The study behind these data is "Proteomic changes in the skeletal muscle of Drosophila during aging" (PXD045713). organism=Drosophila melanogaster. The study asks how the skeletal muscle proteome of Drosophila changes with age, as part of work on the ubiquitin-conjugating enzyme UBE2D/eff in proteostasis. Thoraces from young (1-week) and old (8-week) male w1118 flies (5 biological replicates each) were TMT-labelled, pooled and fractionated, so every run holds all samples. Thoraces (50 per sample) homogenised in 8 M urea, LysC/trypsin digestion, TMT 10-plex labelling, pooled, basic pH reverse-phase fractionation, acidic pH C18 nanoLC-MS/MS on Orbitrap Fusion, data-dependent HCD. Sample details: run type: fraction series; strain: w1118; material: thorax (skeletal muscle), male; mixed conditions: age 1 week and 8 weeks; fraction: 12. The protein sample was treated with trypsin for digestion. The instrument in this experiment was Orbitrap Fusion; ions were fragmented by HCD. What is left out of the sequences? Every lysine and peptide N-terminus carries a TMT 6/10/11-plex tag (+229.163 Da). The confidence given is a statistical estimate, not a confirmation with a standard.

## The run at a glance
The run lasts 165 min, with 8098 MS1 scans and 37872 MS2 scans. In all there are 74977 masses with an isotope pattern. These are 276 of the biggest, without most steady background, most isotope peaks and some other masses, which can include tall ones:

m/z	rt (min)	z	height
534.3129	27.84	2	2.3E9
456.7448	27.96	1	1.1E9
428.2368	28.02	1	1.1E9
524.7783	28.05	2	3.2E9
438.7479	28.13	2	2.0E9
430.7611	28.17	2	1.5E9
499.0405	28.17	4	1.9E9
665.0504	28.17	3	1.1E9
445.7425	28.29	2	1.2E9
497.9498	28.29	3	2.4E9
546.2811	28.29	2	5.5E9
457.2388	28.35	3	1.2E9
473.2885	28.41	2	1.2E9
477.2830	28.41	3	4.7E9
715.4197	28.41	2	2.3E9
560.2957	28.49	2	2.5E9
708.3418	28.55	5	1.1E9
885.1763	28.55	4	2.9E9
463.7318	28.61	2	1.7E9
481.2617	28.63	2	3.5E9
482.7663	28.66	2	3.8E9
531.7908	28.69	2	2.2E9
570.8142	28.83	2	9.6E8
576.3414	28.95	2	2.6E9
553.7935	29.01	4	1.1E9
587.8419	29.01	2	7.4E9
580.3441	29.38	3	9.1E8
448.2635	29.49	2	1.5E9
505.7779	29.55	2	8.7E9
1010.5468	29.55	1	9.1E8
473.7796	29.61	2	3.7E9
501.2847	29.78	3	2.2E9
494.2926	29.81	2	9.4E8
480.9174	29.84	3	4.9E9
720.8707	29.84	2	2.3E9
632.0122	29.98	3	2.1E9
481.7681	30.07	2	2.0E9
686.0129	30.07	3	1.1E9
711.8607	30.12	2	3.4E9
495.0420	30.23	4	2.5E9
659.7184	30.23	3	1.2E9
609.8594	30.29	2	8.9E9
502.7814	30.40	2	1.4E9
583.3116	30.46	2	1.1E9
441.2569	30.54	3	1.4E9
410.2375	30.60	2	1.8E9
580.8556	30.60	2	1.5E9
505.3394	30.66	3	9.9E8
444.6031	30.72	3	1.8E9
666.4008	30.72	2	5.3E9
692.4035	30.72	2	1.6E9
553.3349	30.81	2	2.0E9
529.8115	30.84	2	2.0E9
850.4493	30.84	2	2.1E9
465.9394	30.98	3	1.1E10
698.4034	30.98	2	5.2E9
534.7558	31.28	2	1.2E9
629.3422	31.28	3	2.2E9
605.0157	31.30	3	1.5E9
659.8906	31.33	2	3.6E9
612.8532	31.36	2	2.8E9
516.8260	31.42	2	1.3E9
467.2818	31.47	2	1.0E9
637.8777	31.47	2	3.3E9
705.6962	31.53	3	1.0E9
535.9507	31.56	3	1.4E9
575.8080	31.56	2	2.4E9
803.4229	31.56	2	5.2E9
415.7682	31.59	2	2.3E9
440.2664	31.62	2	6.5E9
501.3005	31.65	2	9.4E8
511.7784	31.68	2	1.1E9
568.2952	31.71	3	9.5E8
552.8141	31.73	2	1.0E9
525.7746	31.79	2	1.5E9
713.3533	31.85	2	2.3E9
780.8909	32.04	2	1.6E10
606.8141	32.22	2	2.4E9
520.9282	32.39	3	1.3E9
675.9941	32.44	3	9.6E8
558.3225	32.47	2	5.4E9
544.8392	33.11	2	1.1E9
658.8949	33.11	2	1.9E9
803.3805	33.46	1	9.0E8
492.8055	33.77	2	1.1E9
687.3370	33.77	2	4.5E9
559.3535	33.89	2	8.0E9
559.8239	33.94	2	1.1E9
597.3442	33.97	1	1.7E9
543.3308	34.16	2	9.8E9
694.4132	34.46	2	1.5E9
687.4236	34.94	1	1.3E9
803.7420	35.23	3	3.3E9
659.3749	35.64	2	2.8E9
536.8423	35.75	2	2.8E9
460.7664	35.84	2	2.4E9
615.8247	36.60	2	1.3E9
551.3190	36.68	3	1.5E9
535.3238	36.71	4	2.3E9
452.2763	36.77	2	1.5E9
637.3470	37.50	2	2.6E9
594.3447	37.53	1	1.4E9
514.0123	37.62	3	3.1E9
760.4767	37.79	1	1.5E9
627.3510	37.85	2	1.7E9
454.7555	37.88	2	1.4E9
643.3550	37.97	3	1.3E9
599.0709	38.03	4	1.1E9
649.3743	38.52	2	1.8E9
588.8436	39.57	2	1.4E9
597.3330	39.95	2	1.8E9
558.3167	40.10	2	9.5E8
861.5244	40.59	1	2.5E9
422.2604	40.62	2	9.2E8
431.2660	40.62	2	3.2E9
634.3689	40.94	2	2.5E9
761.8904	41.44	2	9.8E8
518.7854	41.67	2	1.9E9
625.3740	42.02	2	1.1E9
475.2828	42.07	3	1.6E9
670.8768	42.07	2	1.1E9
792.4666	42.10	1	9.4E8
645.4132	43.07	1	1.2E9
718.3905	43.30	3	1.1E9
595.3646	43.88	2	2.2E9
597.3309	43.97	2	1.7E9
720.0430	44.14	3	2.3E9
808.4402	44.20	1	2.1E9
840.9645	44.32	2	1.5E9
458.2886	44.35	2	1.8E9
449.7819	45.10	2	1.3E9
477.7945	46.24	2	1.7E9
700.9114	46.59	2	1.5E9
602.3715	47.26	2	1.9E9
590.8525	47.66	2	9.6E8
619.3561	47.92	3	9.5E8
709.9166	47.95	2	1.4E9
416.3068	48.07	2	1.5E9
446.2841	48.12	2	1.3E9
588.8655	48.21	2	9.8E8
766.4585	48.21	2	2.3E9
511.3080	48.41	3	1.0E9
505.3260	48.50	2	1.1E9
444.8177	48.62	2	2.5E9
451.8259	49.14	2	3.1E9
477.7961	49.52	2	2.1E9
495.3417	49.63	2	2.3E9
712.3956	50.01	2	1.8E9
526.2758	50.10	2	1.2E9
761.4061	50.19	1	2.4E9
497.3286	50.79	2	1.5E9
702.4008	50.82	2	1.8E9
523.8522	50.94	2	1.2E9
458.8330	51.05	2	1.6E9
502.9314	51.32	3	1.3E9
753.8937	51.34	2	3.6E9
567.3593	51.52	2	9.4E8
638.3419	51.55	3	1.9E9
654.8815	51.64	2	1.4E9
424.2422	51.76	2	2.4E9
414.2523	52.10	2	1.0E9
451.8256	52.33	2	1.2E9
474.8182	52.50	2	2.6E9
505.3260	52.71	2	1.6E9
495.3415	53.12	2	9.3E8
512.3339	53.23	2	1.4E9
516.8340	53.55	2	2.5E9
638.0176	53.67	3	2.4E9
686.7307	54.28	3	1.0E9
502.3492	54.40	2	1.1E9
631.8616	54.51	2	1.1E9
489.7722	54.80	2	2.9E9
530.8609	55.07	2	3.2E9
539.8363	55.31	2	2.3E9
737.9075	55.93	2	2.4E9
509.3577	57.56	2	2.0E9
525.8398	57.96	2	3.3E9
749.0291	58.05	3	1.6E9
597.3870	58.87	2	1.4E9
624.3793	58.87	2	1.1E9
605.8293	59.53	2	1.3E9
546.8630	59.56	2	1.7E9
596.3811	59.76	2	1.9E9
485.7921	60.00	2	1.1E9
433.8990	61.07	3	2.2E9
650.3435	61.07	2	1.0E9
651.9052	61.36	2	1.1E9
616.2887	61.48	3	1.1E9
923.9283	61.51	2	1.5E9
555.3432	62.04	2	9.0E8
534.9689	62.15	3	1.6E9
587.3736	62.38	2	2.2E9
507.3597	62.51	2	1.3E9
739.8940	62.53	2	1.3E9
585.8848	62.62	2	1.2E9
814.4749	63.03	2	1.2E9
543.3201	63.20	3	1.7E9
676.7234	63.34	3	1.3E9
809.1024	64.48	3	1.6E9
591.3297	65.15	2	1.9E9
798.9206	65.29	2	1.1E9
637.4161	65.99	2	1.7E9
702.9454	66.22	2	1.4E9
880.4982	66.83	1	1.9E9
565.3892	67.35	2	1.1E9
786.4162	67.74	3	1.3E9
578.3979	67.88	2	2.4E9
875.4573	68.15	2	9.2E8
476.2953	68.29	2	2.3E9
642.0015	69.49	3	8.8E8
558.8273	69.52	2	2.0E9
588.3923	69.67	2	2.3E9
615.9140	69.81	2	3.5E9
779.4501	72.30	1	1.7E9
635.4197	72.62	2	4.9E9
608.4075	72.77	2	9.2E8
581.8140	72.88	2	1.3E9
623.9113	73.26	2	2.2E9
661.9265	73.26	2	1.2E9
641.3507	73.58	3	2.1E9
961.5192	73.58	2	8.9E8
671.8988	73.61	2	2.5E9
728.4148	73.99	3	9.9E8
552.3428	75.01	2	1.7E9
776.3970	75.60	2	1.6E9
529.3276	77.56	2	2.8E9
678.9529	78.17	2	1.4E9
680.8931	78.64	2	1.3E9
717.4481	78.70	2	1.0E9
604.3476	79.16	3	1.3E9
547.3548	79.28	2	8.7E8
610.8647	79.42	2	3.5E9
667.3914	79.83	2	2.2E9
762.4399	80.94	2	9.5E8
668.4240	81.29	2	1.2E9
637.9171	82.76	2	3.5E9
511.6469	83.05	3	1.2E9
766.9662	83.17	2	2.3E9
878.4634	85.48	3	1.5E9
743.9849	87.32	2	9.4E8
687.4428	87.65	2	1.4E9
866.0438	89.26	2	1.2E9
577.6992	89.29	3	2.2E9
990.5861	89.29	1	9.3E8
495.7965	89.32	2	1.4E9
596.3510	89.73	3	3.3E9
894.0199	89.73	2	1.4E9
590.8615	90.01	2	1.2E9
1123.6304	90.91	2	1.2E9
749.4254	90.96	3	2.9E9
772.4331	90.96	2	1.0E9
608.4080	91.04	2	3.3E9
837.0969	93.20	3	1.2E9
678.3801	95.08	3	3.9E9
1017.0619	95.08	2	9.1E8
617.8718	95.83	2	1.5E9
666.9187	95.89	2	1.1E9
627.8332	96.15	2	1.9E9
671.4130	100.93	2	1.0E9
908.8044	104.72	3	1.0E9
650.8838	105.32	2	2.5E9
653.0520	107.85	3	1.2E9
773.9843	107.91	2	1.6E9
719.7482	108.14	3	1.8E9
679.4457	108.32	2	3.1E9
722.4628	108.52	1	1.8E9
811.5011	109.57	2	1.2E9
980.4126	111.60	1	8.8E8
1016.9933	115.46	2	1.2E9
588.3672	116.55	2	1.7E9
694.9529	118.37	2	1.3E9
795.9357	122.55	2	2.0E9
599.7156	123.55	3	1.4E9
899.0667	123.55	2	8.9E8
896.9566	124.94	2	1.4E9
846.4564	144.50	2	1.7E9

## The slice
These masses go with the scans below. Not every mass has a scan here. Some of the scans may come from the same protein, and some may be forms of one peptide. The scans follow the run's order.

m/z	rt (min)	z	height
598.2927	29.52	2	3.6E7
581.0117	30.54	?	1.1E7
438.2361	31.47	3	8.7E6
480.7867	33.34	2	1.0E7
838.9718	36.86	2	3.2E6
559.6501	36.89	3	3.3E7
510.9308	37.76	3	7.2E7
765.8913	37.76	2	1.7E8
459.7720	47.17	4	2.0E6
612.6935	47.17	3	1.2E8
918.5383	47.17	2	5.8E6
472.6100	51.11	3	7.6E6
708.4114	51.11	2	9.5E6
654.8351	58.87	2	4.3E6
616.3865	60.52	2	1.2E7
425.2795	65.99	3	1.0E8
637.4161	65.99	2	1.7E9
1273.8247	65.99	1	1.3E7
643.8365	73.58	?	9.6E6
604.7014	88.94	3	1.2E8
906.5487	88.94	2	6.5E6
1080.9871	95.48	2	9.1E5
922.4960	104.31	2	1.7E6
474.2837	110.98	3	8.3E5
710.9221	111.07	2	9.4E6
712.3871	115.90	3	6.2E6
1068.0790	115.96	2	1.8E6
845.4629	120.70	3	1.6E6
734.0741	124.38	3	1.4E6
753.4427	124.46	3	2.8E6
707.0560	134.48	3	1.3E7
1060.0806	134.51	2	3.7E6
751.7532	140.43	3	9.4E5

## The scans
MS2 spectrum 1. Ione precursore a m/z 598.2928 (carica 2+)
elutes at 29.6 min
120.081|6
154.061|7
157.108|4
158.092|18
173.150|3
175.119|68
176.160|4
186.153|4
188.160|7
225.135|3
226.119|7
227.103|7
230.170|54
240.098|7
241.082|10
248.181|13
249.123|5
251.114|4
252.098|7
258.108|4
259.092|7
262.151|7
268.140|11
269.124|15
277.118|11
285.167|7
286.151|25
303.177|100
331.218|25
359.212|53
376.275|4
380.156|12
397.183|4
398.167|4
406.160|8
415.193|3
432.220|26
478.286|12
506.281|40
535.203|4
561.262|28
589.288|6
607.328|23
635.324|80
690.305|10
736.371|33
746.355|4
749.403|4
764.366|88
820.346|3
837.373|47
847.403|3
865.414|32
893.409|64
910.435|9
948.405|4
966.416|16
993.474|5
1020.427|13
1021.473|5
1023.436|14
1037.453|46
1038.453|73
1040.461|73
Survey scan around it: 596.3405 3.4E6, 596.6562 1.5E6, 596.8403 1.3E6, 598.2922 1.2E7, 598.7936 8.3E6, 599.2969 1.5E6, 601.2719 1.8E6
Annotation:
120.081,F immonium
157.108,y1-H2O
158.092,y1-NH3
175.119,y1
230.170,whole tag
240.098,int EQ-H2O
241.082,int EE-H2O
249.123,int FE-CO
258.108,int EQ
259.092,int EE
277.118,int FE
285.167,y2-H2O
286.151,y2-NH3
303.177,y2
331.218,a1
359.212,b1
406.160,int FEE
415.193,y3-NH3
432.220,y3
478.286,a2
506.281,b2
535.203,int FEEE
561.262,y4
589.288,parent-H2O²⁺
607.328,a3
635.324,b3
690.305,y5
736.371,a4
746.355,b4-H2O
764.366,b4
820.346,y6-NH3
837.373,y6
865.414,a5
893.409,b5
993.474,a6
1021.473,b6
Top hit: EFEEEQR (very strong)
Source protein: Protein CDV3 homolog (CG3760, Q8MMC4)

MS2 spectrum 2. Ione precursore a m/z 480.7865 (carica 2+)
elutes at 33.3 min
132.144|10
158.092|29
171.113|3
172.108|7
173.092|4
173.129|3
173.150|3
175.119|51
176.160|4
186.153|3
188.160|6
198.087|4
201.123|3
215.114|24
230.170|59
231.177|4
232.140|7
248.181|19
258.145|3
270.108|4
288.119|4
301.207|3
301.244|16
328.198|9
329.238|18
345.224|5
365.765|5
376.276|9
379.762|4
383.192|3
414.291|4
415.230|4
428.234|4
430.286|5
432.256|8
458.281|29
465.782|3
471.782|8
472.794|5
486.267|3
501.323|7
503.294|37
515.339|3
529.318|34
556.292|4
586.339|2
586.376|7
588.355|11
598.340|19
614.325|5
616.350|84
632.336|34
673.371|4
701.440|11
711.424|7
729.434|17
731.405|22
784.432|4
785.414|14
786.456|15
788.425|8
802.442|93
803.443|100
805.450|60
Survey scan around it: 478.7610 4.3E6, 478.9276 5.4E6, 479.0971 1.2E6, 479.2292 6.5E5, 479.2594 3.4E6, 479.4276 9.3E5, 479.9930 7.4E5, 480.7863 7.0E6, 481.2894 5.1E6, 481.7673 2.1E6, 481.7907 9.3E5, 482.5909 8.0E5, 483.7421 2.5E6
Annotation:
158.092,y1-NH3
171.113,int LG
173.129,int SL-CO
175.119,y1
201.123,int SL
215.114,y2-NH3
230.170,whole tag
232.140,y2
258.145,int SLG
270.108,int EAS-H2O
288.119,int EAS
301.244,a1
328.198,y3-NH3
329.238,b1
345.224,y3
415.230,y4-NH3
430.286,a2
432.256,y4
458.281,b2
471.782,parent-H2O²⁺
486.267,y5-NH3
501.323,a3
503.294,y5
529.318,b3
588.355,a4
598.340,b4-H2O
614.325,y6-H2O
616.350,b4
632.336,y6
701.440,a5
711.424,b5-H2O
729.434,b5
786.456,b6
Top hit: VEASLGR (very strong)
Source protein: RE45833p (Fundc1, Q9VL16)

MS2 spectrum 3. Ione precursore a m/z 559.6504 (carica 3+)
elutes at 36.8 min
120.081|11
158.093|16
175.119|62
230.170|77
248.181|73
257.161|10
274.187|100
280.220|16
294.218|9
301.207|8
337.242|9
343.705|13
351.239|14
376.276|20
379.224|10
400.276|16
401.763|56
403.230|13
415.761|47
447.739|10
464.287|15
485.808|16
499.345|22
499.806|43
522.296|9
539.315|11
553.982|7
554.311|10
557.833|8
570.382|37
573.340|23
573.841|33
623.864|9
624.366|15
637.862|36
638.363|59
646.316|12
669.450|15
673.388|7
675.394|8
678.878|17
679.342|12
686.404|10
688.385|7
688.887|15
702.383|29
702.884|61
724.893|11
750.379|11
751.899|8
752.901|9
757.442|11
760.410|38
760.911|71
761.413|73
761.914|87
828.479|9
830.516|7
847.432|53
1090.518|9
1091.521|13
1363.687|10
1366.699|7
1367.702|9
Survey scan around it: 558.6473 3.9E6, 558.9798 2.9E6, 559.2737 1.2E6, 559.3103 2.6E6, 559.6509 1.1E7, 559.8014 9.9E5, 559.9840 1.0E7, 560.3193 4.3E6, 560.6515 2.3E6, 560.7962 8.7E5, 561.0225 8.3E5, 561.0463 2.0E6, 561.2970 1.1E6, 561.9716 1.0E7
Annotation:
120.081,F immonium
158.093,y1-NH3
175.119,y1
230.170,whole tag
257.161,y2-NH3
274.187,y2
294.218,b1²⁺
351.239,b2²⁺
403.230,y3
415.761,b3²⁺
464.287,b4²⁺
499.806,b5²⁺
573.340,b6²⁺
637.862,b7²⁺
679.342,y5
702.383,b8²⁺
750.379,y6
830.516,b3
847.432,y7
1090.518,y9
Top hit: KNEPAFEEVR (very strong)
Source protein: Protein CDV3 homolog (CG3760, Q8MMC4)

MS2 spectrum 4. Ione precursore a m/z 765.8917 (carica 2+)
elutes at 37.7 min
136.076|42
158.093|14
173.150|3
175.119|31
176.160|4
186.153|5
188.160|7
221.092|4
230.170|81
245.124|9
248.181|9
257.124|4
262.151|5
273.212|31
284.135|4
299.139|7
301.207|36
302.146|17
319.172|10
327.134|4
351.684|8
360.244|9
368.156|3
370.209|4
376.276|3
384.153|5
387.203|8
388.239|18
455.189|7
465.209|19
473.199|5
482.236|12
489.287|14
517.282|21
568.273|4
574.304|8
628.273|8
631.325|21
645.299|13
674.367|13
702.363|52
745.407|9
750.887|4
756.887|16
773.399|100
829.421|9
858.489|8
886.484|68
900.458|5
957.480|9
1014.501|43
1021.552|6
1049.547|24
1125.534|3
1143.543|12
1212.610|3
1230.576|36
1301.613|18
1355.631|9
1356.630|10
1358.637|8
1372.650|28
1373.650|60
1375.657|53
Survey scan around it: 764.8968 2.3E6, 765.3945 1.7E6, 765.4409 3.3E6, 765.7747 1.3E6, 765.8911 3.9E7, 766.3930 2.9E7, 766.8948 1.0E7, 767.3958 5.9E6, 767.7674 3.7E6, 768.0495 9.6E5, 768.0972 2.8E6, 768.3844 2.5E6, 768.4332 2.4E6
Annotation:
136.076,Y immonium
158.093,y1-NH3
175.119,y1
221.092,int YG
230.170,whole tag
245.124,y2-NH3
257.124,int GGAA
262.151,y2
273.212,a1
299.139,int YY-CO
301.207,b1
302.146,y3-NH3
319.172,y3
327.134,int YY
360.244,a2
384.153,int YYG
388.239,b2
465.209,y4-NH3
482.236,y4
489.287,a3
517.282,b3
574.304,b4
628.273,y5-NH3
631.325,b5
645.299,y5
674.367,a6
702.363,b6
745.407,a7
756.887,parent-H2O²⁺
773.399,b7
829.421,y7
858.489,a8
886.484,b8
900.458,y8
957.480,y9
1014.501,y10
1021.552,a9
1049.547,b9
1125.534,y11-H2O
1143.543,y11
1212.610,b10
1230.576,y12
Top hit: ASEGGAALYYGSR (very strong)
Source protein: J domain-containing protein (jdp, Q9TVP3)

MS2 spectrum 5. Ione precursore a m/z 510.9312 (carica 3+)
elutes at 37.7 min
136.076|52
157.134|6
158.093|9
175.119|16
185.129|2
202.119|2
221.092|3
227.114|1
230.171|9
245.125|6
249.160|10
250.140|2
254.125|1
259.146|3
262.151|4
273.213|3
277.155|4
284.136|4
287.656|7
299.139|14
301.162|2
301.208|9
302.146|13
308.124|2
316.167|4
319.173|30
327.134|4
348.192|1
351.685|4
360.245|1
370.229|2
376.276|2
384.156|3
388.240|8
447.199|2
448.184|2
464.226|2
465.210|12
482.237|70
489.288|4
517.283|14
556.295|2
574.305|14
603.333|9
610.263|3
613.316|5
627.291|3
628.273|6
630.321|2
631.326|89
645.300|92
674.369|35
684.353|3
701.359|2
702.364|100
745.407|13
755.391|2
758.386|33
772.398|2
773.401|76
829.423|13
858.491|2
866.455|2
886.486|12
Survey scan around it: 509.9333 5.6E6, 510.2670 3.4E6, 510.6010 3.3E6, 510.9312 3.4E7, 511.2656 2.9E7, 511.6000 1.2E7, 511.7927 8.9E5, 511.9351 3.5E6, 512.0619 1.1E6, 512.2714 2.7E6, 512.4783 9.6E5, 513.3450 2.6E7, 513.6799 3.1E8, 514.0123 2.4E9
Same neutral mass as scan 4, in a different charge state and at about the same time. The peaks in common include that scan's b7, b8, y1, y2, y3, y4, y5 and y7.
Annotation:
136.076,Y immonium
157.134,int AL-CO
158.093,y1-NH3
175.119,y1
185.129,int AL
221.092,int YG
230.171,whole tag
245.125,y2-NH3
249.160,int LY-CO
262.151,y2
273.213,a1
277.155,int LY
299.139,int YY-CO
301.162,y3-H2O
301.208,b1
302.146,y3-NH3
308.124,int YGS
319.173,y3
327.134,int YY
348.192,int ALY
360.245,a2
370.229,b2-H2O
384.156,int YYG
388.240,b2
464.226,y4-H2O
465.210,y4-NH3
482.237,y4
489.288,a3
517.283,b3
556.295,b4-H2O
574.305,b4
603.333,a5
613.316,b5-H2O
627.291,y5-H2O
628.273,y5-NH3
631.326,b5
645.300,y5
674.369,a6
684.353,b6-H2O
702.364,b6
745.407,a7
755.391,b7-H2O
758.386,y6
773.401,b7
829.423,y7
858.491,a8
886.486,b8
Top hit: ASEGGAALYYGSR (very strong)
Source protein: J domain-containing protein (jdp, Q9TVP3)

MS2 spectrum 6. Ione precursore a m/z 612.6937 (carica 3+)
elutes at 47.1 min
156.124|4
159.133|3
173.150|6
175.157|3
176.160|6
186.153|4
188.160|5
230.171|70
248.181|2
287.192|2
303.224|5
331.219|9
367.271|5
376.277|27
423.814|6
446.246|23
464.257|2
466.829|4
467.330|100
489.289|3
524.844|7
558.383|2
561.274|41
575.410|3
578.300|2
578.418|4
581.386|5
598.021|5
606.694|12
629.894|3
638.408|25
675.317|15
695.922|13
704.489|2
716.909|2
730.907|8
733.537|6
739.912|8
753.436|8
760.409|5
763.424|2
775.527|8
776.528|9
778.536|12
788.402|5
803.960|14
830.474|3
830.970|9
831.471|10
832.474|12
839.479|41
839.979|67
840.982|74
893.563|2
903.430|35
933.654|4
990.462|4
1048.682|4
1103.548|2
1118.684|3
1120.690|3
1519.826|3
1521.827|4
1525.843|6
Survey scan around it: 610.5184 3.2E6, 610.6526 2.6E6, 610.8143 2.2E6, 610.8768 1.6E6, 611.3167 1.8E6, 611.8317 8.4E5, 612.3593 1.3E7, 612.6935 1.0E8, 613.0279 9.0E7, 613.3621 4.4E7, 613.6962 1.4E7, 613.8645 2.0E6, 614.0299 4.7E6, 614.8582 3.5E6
Annotation:
230.171,whole tag
303.224,a1
331.219,b1
367.271,y2²⁺
376.277,y1
423.814,y3²⁺
446.246,b2
467.330,y4²⁺
524.844,y5²⁺
558.383,int SLK
561.274,b3
581.386,y6²⁺
606.694,parent-H2O³⁺
629.894,y7-NH3²⁺
638.408,y7²⁺
675.317,b4
695.922,y8²⁺
730.907,b9²⁺
733.537,y2
753.436,y9²⁺
760.409,a5
788.402,b5
903.430,b6
933.654,y4
990.462,b7
1048.682,y5
1103.548,b8
Top hit: TDDNLDSLKK (very strong)
Source protein: adenylate kinase (Cmpk, Q8IGD0)

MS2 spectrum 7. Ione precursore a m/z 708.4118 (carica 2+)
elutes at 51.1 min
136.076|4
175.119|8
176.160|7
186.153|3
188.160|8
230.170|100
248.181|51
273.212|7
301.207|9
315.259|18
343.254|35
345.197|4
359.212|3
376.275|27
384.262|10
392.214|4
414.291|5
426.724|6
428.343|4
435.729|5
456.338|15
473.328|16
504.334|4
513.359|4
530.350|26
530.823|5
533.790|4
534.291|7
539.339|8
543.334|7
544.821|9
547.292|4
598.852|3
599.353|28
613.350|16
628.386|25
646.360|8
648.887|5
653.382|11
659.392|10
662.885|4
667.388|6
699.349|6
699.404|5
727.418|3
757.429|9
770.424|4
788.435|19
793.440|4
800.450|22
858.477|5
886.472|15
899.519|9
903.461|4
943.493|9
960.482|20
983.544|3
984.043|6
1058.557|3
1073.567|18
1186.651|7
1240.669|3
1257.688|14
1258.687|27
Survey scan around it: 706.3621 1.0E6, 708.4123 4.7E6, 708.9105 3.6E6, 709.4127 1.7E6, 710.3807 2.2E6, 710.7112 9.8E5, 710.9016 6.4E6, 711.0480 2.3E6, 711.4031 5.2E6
Annotation:
230.170,whole tag
315.259,a1
343.254,b1
376.275,y1
428.343,a2
456.338,b2
473.328,y2
513.359,b3
530.350,y3
628.386,b4
659.392,y4
699.404,parent-H2O²⁺
757.429,b5
770.424,y5-H2O
788.435,y5
858.477,a6
886.472,b6
903.461,y6
943.493,b7
960.482,y7
1073.567,y8
Top hit: LIGDEEGPK (very strong)
Source protein: RE45833p (Fundc1, Q9VL16)

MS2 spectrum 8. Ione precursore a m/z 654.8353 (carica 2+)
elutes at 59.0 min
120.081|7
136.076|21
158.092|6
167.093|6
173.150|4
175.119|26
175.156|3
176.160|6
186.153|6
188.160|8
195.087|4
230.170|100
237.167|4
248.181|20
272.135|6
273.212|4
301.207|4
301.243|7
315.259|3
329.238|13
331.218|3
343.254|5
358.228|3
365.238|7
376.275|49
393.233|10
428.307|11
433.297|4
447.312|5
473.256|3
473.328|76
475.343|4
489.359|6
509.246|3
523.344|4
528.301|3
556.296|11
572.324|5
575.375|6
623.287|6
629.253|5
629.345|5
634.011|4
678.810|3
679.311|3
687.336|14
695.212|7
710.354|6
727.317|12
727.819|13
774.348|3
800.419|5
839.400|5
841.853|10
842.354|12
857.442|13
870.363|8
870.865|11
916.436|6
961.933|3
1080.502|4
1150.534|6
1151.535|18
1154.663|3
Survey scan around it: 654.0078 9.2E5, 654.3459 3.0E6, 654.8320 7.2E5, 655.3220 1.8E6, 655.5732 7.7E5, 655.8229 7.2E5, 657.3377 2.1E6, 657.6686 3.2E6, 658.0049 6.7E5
Annotation:
136.076,Y immonium
158.092,y1-NH3
175.119,y1
230.170,whole tag
272.135,y2-NH3
365.238,a1
393.233,b1
509.246,y4
528.301,a2
556.296,b2
687.336,b3
800.419,b4
857.442,b5
916.436,y7
Top hit: YYMLGYNR (very strong)
Source protein: Alpha spectrin, isoform B (alpha-Spec, M9PGV6)

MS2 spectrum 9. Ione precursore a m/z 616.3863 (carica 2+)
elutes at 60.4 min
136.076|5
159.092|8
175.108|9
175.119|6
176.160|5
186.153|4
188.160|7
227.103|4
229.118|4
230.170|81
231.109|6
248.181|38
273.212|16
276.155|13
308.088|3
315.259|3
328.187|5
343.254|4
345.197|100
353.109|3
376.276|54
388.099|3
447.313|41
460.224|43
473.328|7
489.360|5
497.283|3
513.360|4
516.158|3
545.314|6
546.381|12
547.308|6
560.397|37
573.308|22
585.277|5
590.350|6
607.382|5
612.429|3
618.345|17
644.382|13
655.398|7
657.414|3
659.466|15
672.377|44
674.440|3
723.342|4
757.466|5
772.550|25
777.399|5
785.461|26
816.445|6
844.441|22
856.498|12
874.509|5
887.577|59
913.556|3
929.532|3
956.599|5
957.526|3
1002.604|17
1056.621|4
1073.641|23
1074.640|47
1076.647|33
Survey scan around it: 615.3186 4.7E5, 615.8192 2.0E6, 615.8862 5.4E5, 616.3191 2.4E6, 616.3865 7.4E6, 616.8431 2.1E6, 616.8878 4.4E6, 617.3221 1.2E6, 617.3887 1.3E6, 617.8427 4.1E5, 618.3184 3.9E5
Annotation:
229.118,int DL
230.170,whole tag
328.187,int DLV
345.197,b1
376.276,y1
447.313,y2
460.224,b2
545.314,a3
560.397,y3
573.308,b3
607.382,parent-H2O²⁺
644.382,a4
659.466,y4
672.377,b4
757.466,a5
772.550,y5
785.461,b5
856.498,b6
887.577,y6
Top hit: DDLVIAK (very strong)
Source protein: IP04554p (Q4QPU9)

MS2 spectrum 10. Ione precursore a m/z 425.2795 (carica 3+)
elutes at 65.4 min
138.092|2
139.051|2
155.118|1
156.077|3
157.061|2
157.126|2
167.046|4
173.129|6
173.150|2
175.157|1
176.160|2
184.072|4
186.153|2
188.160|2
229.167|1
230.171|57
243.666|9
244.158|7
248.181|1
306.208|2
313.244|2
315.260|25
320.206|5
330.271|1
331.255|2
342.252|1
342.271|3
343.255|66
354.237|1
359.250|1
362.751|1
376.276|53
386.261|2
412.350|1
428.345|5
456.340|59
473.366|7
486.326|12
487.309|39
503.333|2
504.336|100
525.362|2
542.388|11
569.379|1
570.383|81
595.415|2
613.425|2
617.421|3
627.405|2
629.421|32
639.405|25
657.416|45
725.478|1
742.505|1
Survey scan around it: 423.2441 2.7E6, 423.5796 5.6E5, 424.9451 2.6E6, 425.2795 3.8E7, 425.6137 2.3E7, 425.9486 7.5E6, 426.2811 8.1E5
Annotation:
230.171,whole tag
244.158,y2-NH3²⁺
315.260,a1
343.255,b1
359.250,y1-NH3
376.276,y1
428.345,a2
456.340,b2
486.326,y2-H2O
487.309,y2-NH3
504.336,y2
542.388,a3
570.383,b3
617.421,y3
629.421,a4
639.405,b4-H2O
657.416,b4
Top hit: ILNSIQK (strong)

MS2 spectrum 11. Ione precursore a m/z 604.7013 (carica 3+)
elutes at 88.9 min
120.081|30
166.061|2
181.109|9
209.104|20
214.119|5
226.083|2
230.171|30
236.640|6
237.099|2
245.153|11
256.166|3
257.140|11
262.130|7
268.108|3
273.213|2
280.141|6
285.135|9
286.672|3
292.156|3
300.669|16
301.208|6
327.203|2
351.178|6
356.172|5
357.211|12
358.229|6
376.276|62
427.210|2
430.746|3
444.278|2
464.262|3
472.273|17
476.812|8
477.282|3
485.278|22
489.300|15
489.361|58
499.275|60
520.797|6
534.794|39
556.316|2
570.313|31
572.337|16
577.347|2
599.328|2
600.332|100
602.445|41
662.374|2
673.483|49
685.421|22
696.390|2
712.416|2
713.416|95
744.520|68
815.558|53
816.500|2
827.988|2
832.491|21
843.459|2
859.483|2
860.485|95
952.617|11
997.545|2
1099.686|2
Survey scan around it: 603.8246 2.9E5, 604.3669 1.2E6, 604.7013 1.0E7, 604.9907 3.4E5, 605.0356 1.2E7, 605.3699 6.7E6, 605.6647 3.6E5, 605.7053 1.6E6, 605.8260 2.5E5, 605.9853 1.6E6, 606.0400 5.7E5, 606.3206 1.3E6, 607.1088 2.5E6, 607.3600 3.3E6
Annotation:
120.081,F immonium
181.109,int HA-CO
209.104,int HA
214.119,int AAA
230.171,whole tag
256.166,int AAL
257.140,int FH-CO
273.213,a1
280.141,int HAA
285.135,int FH
301.208,b1
327.203,int AAAL
351.178,int HAAA
356.172,int FHA
358.229,b2
376.276,y1
427.210,int FHAA
444.278,a3
472.273,b3
476.812,y7²⁺
489.361,y2
499.275,b7²⁺
534.794,b8²⁺
570.313,b9²⁺
572.337,a4
600.332,b4
602.445,y3
662.374,b11²⁺
673.483,y4
685.421,a5
696.390,b5-NH3
713.416,b5
744.520,y5
815.558,y6
832.491,a6
843.459,b6-NH3
860.485,b6
952.617,y7
997.545,b7
1099.686,y8
Top hit: AGNQLFHAAALLK (very strong)
Source protein: Eukaryotic translation initiation factor 3 subunit A (eIF3a, Q9VN25)

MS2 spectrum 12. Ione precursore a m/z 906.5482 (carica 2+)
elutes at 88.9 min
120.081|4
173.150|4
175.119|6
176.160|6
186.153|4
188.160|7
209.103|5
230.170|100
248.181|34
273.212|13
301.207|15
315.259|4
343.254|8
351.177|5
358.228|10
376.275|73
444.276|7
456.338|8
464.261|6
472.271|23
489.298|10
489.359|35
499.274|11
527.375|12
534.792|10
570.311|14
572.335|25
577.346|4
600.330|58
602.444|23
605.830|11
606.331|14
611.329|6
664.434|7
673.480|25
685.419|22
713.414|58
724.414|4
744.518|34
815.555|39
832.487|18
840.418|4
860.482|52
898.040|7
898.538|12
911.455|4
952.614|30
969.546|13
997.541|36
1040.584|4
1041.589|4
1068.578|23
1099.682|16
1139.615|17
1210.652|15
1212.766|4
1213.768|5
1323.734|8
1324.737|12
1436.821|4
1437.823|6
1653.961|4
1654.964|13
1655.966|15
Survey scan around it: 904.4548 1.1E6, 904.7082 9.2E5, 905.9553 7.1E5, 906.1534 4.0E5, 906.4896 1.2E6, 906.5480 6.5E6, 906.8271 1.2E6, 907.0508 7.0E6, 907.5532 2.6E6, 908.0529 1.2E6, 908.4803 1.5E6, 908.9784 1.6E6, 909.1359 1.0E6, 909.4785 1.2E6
Same neutral mass as scan 11, in a different charge state and at about the same time. The peaks in common include scan 11's y1, y2, y3, y4, y5, y6, y7 and y8.
Annotation:
120.081,F immonium
209.103,int HA
230.170,whole tag
273.212,a1
301.207,b1
351.177,int HAAA
358.228,b2
376.275,y1
444.276,a3
472.271,b3
489.359,y2
499.274,b7²⁺
534.792,b8²⁺
570.311,b9²⁺
572.335,a4
600.330,b4
602.444,y3
605.830,b10²⁺
606.331,b10²⁺ isotope
673.480,y4
685.419,a5
713.414,b5
744.518,y5
815.555,y6
832.487,a6
860.482,b6
898.040,parent-NH3²⁺
898.538,parent-NH3²⁺ isotope
952.614,y7
969.546,a7
997.541,b7
1040.584,a8
1041.589,a8 isotope
1068.578,b8
1099.682,y8
1139.615,b9
1210.652,b10
1212.766,y9
1213.768,y9 isotope
1323.734,b11
1324.737,b11 isotope
1436.821,b12
1437.823,b12 isotope
Top hit: AGNQLFHAAALLK (very strong)
Source protein: Eukaryotic translation initiation factor 3 subunit A (eIF3a, Q9VN25)

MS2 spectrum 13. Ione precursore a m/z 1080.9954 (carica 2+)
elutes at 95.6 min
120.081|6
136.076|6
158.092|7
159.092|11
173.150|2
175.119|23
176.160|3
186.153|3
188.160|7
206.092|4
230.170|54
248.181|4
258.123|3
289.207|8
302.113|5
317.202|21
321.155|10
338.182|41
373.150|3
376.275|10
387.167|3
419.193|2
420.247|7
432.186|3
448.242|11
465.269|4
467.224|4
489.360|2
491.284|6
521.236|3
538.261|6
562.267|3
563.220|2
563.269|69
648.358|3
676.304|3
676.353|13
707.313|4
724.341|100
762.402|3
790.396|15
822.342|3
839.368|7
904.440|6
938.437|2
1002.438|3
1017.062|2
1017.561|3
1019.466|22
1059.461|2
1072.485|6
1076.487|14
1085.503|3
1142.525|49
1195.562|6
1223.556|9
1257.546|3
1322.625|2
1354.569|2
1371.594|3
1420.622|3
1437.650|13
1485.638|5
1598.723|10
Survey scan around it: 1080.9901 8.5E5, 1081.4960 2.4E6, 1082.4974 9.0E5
Annotation:
120.081,F immonium
136.076,Y immonium
158.092,y1-NH3
159.092,W immonium
175.119,y1
230.170,whole tag
258.123,int WA
289.207,a1
302.113,int DW
317.202,b1
321.155,y2-NH3
338.182,y2
373.150,int DWA
387.167,int WAE
419.193,int DGFV
420.247,a2
448.242,b2
467.224,y3
521.236,y4-NH3
538.261,y4
563.269,b3
648.358,a4
676.353,b4
707.313,y5-NH3
724.341,y5
762.402,a5
790.396,b5
822.342,y6-NH3
839.368,y6
904.440,b6
938.437,y7
1002.438,b7-NH3
1019.466,b7
1059.461,b8-NH3
1072.485,parent-NH3²⁺
1076.487,b8
1085.503,y8
1142.525,y9
1195.562,a9
1223.556,b9
1257.546,y10
1322.625,b10
1354.569,y11-NH3
1371.594,y11
1420.622,b11-NH3
1437.650,b11
1485.638,y12
1598.723,y13
Top hit: SMDLNNDGFVDWAEYR (very strong)
Source protein: FI16806p1 (Dm_3R:88623, Q0KI39)

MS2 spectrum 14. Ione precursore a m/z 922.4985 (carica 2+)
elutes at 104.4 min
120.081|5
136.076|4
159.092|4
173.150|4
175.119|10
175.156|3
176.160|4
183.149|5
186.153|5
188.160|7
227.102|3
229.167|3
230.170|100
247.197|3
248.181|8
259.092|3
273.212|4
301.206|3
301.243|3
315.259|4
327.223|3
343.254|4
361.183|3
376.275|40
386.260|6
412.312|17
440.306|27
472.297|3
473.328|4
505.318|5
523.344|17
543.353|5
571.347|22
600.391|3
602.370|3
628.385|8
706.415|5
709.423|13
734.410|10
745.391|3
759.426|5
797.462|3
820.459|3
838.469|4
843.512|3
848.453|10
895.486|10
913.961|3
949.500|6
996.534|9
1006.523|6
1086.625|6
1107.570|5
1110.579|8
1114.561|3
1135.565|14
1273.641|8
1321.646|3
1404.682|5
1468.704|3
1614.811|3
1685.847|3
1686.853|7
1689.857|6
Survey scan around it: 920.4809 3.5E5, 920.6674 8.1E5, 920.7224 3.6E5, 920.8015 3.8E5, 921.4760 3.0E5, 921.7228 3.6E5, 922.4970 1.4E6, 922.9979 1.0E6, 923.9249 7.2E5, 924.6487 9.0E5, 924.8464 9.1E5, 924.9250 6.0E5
Annotation:
120.081,F immonium
136.076,Y immonium
159.092,W immonium
230.170,whole tag
327.223,b1
376.275,y1
412.312,a2
440.306,b2
523.344,y2
543.353,a3
571.347,b3
706.415,a4
709.423,y3
734.410,b4
820.459,y4-H2O
838.469,y4
848.453,b5
895.486,y5
949.500,b6
996.534,y6
1006.523,b7
1107.570,a8
1110.579,y7
1135.565,b8
1273.641,y8
1321.646,b9
1404.682,y9
1468.704,b10
Top hit: PIMYNTGEWFK (very strong)
Source protein: Vacuolar protein sorting-associated protein 16 homolog (Vps16A, Q9VHG1)

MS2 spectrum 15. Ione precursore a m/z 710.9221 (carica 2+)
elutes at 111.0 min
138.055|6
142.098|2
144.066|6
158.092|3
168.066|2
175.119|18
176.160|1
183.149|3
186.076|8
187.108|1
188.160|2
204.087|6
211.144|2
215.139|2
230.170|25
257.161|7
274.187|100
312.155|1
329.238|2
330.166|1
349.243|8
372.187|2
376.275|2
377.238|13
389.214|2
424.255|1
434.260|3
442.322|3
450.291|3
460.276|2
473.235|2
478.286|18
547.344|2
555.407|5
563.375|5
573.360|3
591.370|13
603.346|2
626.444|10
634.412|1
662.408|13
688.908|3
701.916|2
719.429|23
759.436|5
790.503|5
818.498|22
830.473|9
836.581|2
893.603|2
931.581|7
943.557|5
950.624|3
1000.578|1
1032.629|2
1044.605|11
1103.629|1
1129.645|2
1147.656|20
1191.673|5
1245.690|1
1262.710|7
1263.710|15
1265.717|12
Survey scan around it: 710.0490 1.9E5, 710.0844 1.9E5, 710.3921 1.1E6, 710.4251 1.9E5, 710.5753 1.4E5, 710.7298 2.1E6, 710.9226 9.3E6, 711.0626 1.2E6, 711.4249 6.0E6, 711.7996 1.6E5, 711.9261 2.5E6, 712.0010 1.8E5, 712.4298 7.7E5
Annotation:
158.092,y1-NH3
175.119,y1
215.139,int TI
230.170,whole tag
257.161,y2-NH3
274.187,y2
312.155,int LTD-H2O
330.166,int LTD
349.243,a1
372.187,y3-NH3
377.238,b1
389.214,y3
450.291,a2
460.276,b2-H2O
473.235,y4-NH3
478.286,b2
563.375,a3
573.360,b3-H2O
591.370,b3
603.346,y5
634.412,a4
662.408,b4
701.916,parent-H2O²⁺
719.429,b5
759.436,y7
790.503,a6
818.498,b6
830.473,y8
931.581,b7
943.557,y9
1032.629,b8
1044.605,y10
1129.645,b9-H2O
1147.656,b9
Top hit: FTIAGVLTDVR (very strong)
Source protein: Protein spinster (spin, Q9GQQ0)

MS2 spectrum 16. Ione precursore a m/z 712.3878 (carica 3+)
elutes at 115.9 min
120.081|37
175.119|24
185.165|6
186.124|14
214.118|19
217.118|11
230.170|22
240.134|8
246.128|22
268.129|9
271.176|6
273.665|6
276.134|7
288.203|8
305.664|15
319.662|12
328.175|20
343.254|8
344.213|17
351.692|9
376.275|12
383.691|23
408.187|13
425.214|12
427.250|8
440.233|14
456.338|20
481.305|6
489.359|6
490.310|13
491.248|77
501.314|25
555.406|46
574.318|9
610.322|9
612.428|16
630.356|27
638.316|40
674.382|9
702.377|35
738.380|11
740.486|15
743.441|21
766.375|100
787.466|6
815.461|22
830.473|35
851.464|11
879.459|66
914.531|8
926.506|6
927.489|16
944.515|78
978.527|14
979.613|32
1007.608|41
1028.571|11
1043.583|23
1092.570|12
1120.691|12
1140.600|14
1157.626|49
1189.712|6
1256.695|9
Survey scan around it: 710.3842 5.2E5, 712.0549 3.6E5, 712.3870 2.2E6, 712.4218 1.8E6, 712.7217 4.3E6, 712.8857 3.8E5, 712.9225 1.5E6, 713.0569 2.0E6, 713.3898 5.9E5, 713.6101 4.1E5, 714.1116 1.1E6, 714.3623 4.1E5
Annotation:
120.081,F immonium
175.119,y1
186.124,int VN-CO
214.118,int VN
230.170,whole tag
271.176,y2-NH3
276.134,int FQ
288.203,y2
344.213,b1
427.250,b2-CH4SO
491.248,b2
501.314,y4
574.318,b3-CH4SO
610.322,a3
630.356,y5
638.316,b3
702.377,b4-CH4SO
738.380,a4
743.441,y6
766.375,b4
815.461,b5-CH4SO
830.473,y7
851.464,a5
879.459,b5
914.531,b6-CH4SO
926.506,y8-H2O
927.489,y8-NH3
944.515,y8
978.527,b6
1028.571,b7-CH4SO
1043.583,y9
1092.570,b7
1140.600,y10-NH3
1157.626,y10
1256.695,y11
Top hit: NM[+15.9949]FQLVNVNSLENVIR (very strong)
Source protein: Eukaryotic translation initiation factor 3 subunit A (eIF3a, Q9VN25)

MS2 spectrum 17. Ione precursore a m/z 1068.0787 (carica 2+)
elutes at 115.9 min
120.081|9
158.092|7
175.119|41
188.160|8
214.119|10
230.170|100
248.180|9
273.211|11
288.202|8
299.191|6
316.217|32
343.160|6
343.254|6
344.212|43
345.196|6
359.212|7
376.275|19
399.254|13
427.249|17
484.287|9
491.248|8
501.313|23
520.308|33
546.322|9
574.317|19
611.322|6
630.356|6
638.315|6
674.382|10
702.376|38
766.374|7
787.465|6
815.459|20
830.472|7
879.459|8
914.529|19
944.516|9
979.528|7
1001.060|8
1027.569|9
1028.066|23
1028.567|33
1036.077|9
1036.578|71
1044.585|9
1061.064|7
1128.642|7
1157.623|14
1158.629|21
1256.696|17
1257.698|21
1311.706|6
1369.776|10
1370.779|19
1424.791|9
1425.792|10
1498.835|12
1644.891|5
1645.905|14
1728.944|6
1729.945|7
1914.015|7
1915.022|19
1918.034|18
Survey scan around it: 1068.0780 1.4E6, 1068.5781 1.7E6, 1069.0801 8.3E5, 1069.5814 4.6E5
The same neutral mass as scan 16, at another charge and at about the same time. Recurring here: scan 16's y1, y2, y4, y5, y7, y8, y10 and y11.
Annotation:
120.081,F immonium
158.092,y1-NH3
175.119,y1
230.170,whole tag
288.202,y2
316.217,a1
343.160,int ENV
344.212,b1
427.249,b2-CH4SO
484.287,y4-NH3
491.248,b2
501.313,y4
574.317,b3-CH4SO
630.356,y5
638.315,b3
702.376,b4-CH4SO
766.374,b4
815.459,b5-CH4SO
830.472,y7
879.459,b5
914.529,b6-CH4SO
944.516,y8
1028.567,b7-CH4SO
1036.077,parent-CH4SO²⁺
1157.623,y10
1256.696,y11
1257.698,y11 isotope
1369.776,y12
1644.891,y14
Top hit: NM[+15.9949]FQLVNVNSLENVIR (very strong)
Source protein: Eukaryotic translation initiation factor 3 subunit A (eIF3a, Q9VN25)

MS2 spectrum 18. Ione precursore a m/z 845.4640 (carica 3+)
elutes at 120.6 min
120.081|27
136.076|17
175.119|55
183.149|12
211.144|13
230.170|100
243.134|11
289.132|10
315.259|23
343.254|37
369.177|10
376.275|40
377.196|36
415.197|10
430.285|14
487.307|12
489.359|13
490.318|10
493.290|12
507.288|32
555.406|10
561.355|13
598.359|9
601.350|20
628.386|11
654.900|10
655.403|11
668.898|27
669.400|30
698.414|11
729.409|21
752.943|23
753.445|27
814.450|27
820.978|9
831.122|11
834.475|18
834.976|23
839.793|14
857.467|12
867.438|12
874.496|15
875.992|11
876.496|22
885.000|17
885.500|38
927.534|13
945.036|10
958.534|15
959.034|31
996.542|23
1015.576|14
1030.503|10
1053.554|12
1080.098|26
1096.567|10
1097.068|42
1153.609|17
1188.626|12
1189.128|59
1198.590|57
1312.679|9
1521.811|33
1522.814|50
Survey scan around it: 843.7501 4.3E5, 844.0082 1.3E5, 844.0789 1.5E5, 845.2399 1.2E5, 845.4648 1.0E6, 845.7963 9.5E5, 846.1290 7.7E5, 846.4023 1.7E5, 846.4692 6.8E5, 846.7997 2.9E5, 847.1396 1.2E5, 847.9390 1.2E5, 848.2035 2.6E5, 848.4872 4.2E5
Annotation:
120.081,F immonium
136.076,Y immonium
175.119,y1
183.149,int PL-CO
211.144,int PL
230.170,whole tag
243.134,int LE
289.132,y2-NH3
315.259,a1
343.254,b1
377.196,y3
430.285,b2
487.307,b3
507.288,b7²⁺
601.350,b4
668.898,b10²⁺
669.400,b10²⁺ isotope
729.409,b5
752.943,b12²⁺
753.445,b12²⁺ isotope
834.475,b13²⁺
834.976,b13²⁺ isotope
839.793,parent-NH3³⁺
857.467,b6
867.438,y7
875.992,b14-H2O²⁺
876.496,b14-H2O²⁺ isotope
885.000,b14²⁺
958.534,b15²⁺
959.034,b15²⁺ isotope
996.542,b7-NH3
1030.503,y8
1096.567,y19²⁺
1198.590,y10
1521.811,y13
1522.814,y13 isotope
Top hit: LSGNQQRPLLPAYTFLEAMR (very strong)
Source protein: GH19483p (Dmel\CG9581, Q9W5W7)

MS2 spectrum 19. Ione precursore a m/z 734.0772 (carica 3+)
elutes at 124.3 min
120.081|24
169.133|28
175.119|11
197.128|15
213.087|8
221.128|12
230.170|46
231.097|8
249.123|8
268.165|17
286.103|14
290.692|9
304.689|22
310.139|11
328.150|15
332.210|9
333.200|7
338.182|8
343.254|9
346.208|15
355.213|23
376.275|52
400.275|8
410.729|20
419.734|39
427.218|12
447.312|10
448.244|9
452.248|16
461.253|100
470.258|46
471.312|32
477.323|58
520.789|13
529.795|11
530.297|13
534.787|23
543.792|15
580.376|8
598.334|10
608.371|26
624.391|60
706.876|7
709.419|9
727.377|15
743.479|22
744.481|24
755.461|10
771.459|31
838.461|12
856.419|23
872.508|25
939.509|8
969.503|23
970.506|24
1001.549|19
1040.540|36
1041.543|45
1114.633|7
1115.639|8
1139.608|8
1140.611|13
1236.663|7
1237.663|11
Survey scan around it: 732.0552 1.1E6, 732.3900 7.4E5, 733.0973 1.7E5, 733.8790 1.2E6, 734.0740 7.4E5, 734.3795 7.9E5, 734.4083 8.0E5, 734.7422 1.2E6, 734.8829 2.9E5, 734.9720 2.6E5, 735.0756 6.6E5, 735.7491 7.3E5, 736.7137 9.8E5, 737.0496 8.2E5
Annotation:
120.081,F immonium
213.087,int TE-H2O
221.128,int TF-CO
230.170,whole tag
231.097,int TE
249.123,int TF
304.689,b4²⁺
343.254,b1
346.208,b5-H2O²⁺
355.213,b5²⁺
376.275,y1
400.275,b2
410.729,b6-H2O²⁺
419.734,b6²⁺
461.253,b7-H2O²⁺
470.258,b7²⁺
471.312,b3
477.323,y2
534.787,b8-H2O²⁺
543.792,b8²⁺
580.376,a4
608.371,b4
624.391,y3
709.419,b5
771.459,y4
838.461,b6
872.508,y5
939.509,b7
1001.549,y6
1114.633,y7
1115.639,y7 isotope
Top hit: LGAHTETFLETFFTK (strong)
Source protein: NPC1 protein (Npc1a, Q9U5W1)

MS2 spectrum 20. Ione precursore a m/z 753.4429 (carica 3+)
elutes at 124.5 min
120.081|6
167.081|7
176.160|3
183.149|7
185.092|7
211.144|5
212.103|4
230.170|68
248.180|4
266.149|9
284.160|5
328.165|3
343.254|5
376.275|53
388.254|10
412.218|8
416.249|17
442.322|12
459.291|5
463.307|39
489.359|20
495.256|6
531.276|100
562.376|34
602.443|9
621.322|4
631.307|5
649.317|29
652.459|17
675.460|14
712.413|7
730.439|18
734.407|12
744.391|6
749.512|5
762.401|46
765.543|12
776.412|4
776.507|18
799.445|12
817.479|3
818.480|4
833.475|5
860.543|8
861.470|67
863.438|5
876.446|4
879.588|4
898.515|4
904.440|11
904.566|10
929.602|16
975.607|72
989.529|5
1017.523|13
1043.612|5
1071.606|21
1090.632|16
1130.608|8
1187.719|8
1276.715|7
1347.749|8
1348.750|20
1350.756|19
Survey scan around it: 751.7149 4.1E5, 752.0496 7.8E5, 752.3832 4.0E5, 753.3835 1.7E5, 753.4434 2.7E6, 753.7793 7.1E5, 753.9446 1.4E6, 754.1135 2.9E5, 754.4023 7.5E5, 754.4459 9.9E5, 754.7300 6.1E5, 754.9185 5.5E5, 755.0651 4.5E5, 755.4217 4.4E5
Annotation:
230.170,whole tag
266.149,int PSV-H2O
284.160,int PSV
376.275,y1
412.218,int PSVQ
463.307,y2
562.376,y3
621.322,a5
631.307,b5-H2O
649.317,b5
675.460,y4
734.407,a6
744.391,b6-H2O
762.401,b6
776.507,y5
833.475,a7
861.470,b7
904.566,y6
1043.612,a9
1071.606,b9
1187.719,y9
Top hit: SMGGSIVPLPSVQTLVSK (very strong)
Source protein: Protein lin-54 homolog (mip120, A1Z9E2)

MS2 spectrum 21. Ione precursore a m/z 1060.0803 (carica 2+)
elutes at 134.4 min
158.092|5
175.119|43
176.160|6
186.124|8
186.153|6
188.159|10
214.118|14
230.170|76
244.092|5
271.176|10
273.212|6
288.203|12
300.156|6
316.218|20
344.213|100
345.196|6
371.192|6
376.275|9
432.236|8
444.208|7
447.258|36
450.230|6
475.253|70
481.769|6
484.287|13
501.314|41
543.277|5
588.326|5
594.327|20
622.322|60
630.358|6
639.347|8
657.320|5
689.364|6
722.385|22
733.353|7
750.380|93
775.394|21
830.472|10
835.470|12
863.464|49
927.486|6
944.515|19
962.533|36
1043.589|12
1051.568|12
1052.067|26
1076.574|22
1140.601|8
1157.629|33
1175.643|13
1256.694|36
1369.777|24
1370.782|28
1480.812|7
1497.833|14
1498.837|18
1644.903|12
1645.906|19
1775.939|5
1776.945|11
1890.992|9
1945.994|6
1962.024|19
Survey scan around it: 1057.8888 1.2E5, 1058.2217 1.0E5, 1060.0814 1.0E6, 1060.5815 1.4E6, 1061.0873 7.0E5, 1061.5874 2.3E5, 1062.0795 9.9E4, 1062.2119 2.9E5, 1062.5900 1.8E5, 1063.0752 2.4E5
Relative to scan 16, this peptide measures about 16.00 Da lighter. Shared peaks include scan 16's y2, y4, y5, y7, y8, y9, y10 and y11. Moved by the same mass: scan 16's b2 to 475.253, b3 to 622.322, b4 to 750.380, b5 to 863.464, b6 to 962.533.
Annotation:
158.092,y1-NH3
175.119,y1
186.124,int VN-CO
214.118,int VN
230.170,whole tag
244.092,int EN
271.176,y2-NH3
288.203,y2
316.218,a1
344.213,b1
444.208,int NSLE
447.258,a2
475.253,b2
484.287,y4-NH3
501.314,y4
594.327,a3
622.322,b3
630.358,y5
722.385,a4
733.353,b4-NH3
750.380,b4
830.472,y7
835.470,a5
863.464,b5
927.486,y8-NH3
944.515,y8
962.533,b6
1043.589,y9
1051.568,parent-NH3²⁺
1052.067,parent-NH3²⁺ isotope
1076.574,b7
1140.601,y10-NH3
1157.629,y10
1175.643,b8
1256.694,y11
1369.777,y12
1370.782,y12 isotope
1480.812,y13-NH3
1497.833,y13
1498.837,y13 isotope
1644.903,y14
1645.906,y14 isotope
1775.939,y15
1776.945,y15 isotope
Top hit: NMFQLVNVNSLENVIR (very strong)
Source protein: Eukaryotic translation initiation factor 3 subunit A (eIF3a, Q9VN25)

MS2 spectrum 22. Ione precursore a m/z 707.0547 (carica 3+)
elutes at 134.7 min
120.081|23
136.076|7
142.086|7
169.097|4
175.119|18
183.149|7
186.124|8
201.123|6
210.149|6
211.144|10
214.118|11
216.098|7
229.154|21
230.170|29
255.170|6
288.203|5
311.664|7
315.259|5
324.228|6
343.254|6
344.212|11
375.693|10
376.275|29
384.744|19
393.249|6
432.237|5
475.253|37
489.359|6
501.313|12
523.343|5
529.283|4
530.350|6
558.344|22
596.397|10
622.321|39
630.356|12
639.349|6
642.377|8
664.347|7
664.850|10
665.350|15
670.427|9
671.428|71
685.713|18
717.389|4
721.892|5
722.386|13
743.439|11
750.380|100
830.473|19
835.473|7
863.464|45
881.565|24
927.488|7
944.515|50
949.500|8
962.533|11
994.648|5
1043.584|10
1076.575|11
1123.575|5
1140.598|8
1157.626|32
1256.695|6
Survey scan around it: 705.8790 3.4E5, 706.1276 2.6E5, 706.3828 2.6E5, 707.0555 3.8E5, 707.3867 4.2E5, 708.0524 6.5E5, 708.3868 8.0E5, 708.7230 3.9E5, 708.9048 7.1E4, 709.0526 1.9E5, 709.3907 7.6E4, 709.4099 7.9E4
The same neutral mass as scan 21, in a different charge state and at about the same time. The peaks in common include that scan's y2, y4, y5, y7, y8, y9, y10 and y11.
Annotation:
120.081,F immonium
175.119,y1
186.124,int VN-CO
201.123,int SL
214.118,int VN
230.170,whole tag
288.203,y2
344.212,b1
475.253,b2
501.313,y4
622.321,b3
630.356,y5
722.386,a4
743.439,y6
750.380,b4
830.473,y7
835.473,a5
863.464,b5
927.488,y8-NH3
944.515,y8
962.533,b6
1043.584,y9
1076.575,b7
1140.598,y10-NH3
1157.626,y10
1256.695,y11
Top hit: NMFQLVNVNSLENVIR (very strong)
Source protein: Eukaryotic translation initiation factor 3 subunit A (eIF3a, Q9VN25)

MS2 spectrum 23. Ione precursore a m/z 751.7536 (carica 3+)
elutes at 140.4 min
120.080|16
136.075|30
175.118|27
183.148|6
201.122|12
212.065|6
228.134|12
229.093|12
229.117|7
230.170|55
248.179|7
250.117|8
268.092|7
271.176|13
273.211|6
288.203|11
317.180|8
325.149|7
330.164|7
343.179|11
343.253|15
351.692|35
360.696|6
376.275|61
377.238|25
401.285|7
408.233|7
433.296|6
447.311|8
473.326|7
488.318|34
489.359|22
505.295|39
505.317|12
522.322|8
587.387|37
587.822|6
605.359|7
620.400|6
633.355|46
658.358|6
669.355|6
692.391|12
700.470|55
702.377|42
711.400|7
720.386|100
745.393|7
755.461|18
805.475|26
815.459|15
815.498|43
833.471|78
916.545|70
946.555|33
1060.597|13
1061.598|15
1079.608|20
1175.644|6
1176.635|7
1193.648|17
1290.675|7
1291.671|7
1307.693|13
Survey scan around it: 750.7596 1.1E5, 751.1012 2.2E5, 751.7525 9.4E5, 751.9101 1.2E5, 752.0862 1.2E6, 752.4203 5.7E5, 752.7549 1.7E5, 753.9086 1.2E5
Annotation:
120.080,F immonium
136.075,Y immonium
175.118,y1
201.122,int SL
228.134,int LN
229.093,int NN
229.117,int DI
230.170,whole tag
271.176,y2-NH3
288.203,y2
330.164,int TDI
377.238,b1
401.285,y3
488.318,y4
505.295,b2
587.387,y5
605.359,a3
633.355,b3
692.391,a4
700.470,y6
702.377,b4-H2O
720.386,b4
805.475,a5
815.459,b5-H2O
815.498,y7
833.471,b5
916.545,y8
946.555,b6
1060.597,b7
1061.598,y9-H2O
1079.608,y9
1175.644,y10-H2O
1176.635,y10-NH3
1193.648,y10
1290.675,y11-NH3
1291.671,y11-NH3 isotope
1307.693,y11
Top hit: FQQSLLNNYTDIVSILR (very strong)
Source protein: Integrator complex subunit 8 (IntS8, A1ZAK1)

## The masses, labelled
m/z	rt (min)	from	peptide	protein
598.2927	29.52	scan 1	EFEEEQR	CG3760
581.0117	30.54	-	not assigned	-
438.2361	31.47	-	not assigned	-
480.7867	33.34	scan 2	VEASLGR	Fundc1
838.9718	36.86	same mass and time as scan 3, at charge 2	KNEPAFEEVR	CG3760
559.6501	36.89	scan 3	KNEPAFEEVR	CG3760
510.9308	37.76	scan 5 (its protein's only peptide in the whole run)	ASEGGAALYYGSR	jdp (rests on one peptide)
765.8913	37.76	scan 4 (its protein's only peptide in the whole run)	ASEGGAALYYGSR	jdp (rests on one peptide)
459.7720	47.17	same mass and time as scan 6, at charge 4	TDDNLDSLKK	Cmpk
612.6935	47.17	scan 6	TDDNLDSLKK	Cmpk
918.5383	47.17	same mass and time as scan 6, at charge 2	TDDNLDSLKK	Cmpk
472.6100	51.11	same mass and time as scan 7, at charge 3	LIGDEEGPK	Fundc1
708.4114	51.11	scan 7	LIGDEEGPK	Fundc1
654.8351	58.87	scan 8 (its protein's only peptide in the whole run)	YYMLGYNR	alpha-Spec (rests on one peptide)
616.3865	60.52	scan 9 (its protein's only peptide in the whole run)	DDLVIAK	IP04554p (Q4QPU9) (rests on one peptide)
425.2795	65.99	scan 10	ILNSIQK	-
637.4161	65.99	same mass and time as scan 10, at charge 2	ILNSIQK	-
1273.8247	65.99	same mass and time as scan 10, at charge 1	ILNSIQK	-
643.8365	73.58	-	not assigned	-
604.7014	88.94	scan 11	AGNQLFHAAALLK	eIF3a
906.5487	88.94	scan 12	AGNQLFHAAALLK	eIF3a
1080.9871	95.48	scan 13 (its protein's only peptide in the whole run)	SMDLNNDGFVDWAEYR	FI16806p1 (Q0KI39) (rests on one peptide)
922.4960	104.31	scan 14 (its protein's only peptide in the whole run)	PIMYNTGEWFK	Vps16A (rests on one peptide)
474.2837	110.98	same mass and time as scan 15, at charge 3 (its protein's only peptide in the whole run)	FTIAGVLTDVR	spin (rests on one peptide)
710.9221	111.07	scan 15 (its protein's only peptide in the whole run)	FTIAGVLTDVR	spin (rests on one peptide)
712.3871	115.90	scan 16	NM[+15.9949]FQLVNVNSLENVIR	eIF3a
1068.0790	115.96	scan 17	NM[+15.9949]FQLVNVNSLENVIR	eIF3a
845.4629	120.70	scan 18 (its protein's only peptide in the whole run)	LSGNQQRPLLPAYTFLEAMR	GH19483p (Q9W5W7) (rests on one peptide)
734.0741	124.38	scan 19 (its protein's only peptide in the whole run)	LGAHTETFLETFFTK	Npc1a (rests on one peptide)
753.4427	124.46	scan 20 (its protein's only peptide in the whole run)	SMGGSIVPLPSVQTLVSK	mip120 (rests on one peptide)
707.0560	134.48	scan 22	NMFQLVNVNSLENVIR	eIF3a
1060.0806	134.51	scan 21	NMFQLVNVNSLENVIR	eIF3a
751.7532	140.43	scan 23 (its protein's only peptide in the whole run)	FQQSLLNNYTDIVSILR	IntS8 (rests on one peptide)

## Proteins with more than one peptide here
- Scans 1 and 3: 2 peptides of Protein CDV3 homolog (CG3760, Q8MMC4). These scans cover residues 79-85 and 232-241 of its 271 residues.
- Scans 2 and 7: 2 peptides of RE45833p (Fundc1, Q9VL16). These scans cover residues 83-89 and 126-134 of its 156 residues.
- Scans 11, 12, 16, 17, 21 and 22: 2 peptides of Eukaryotic translation initiation factor 3 subunit A (eIF3a, Q9VN25). These scans cover residues 78-93 and 290-302 of its 1140 residues.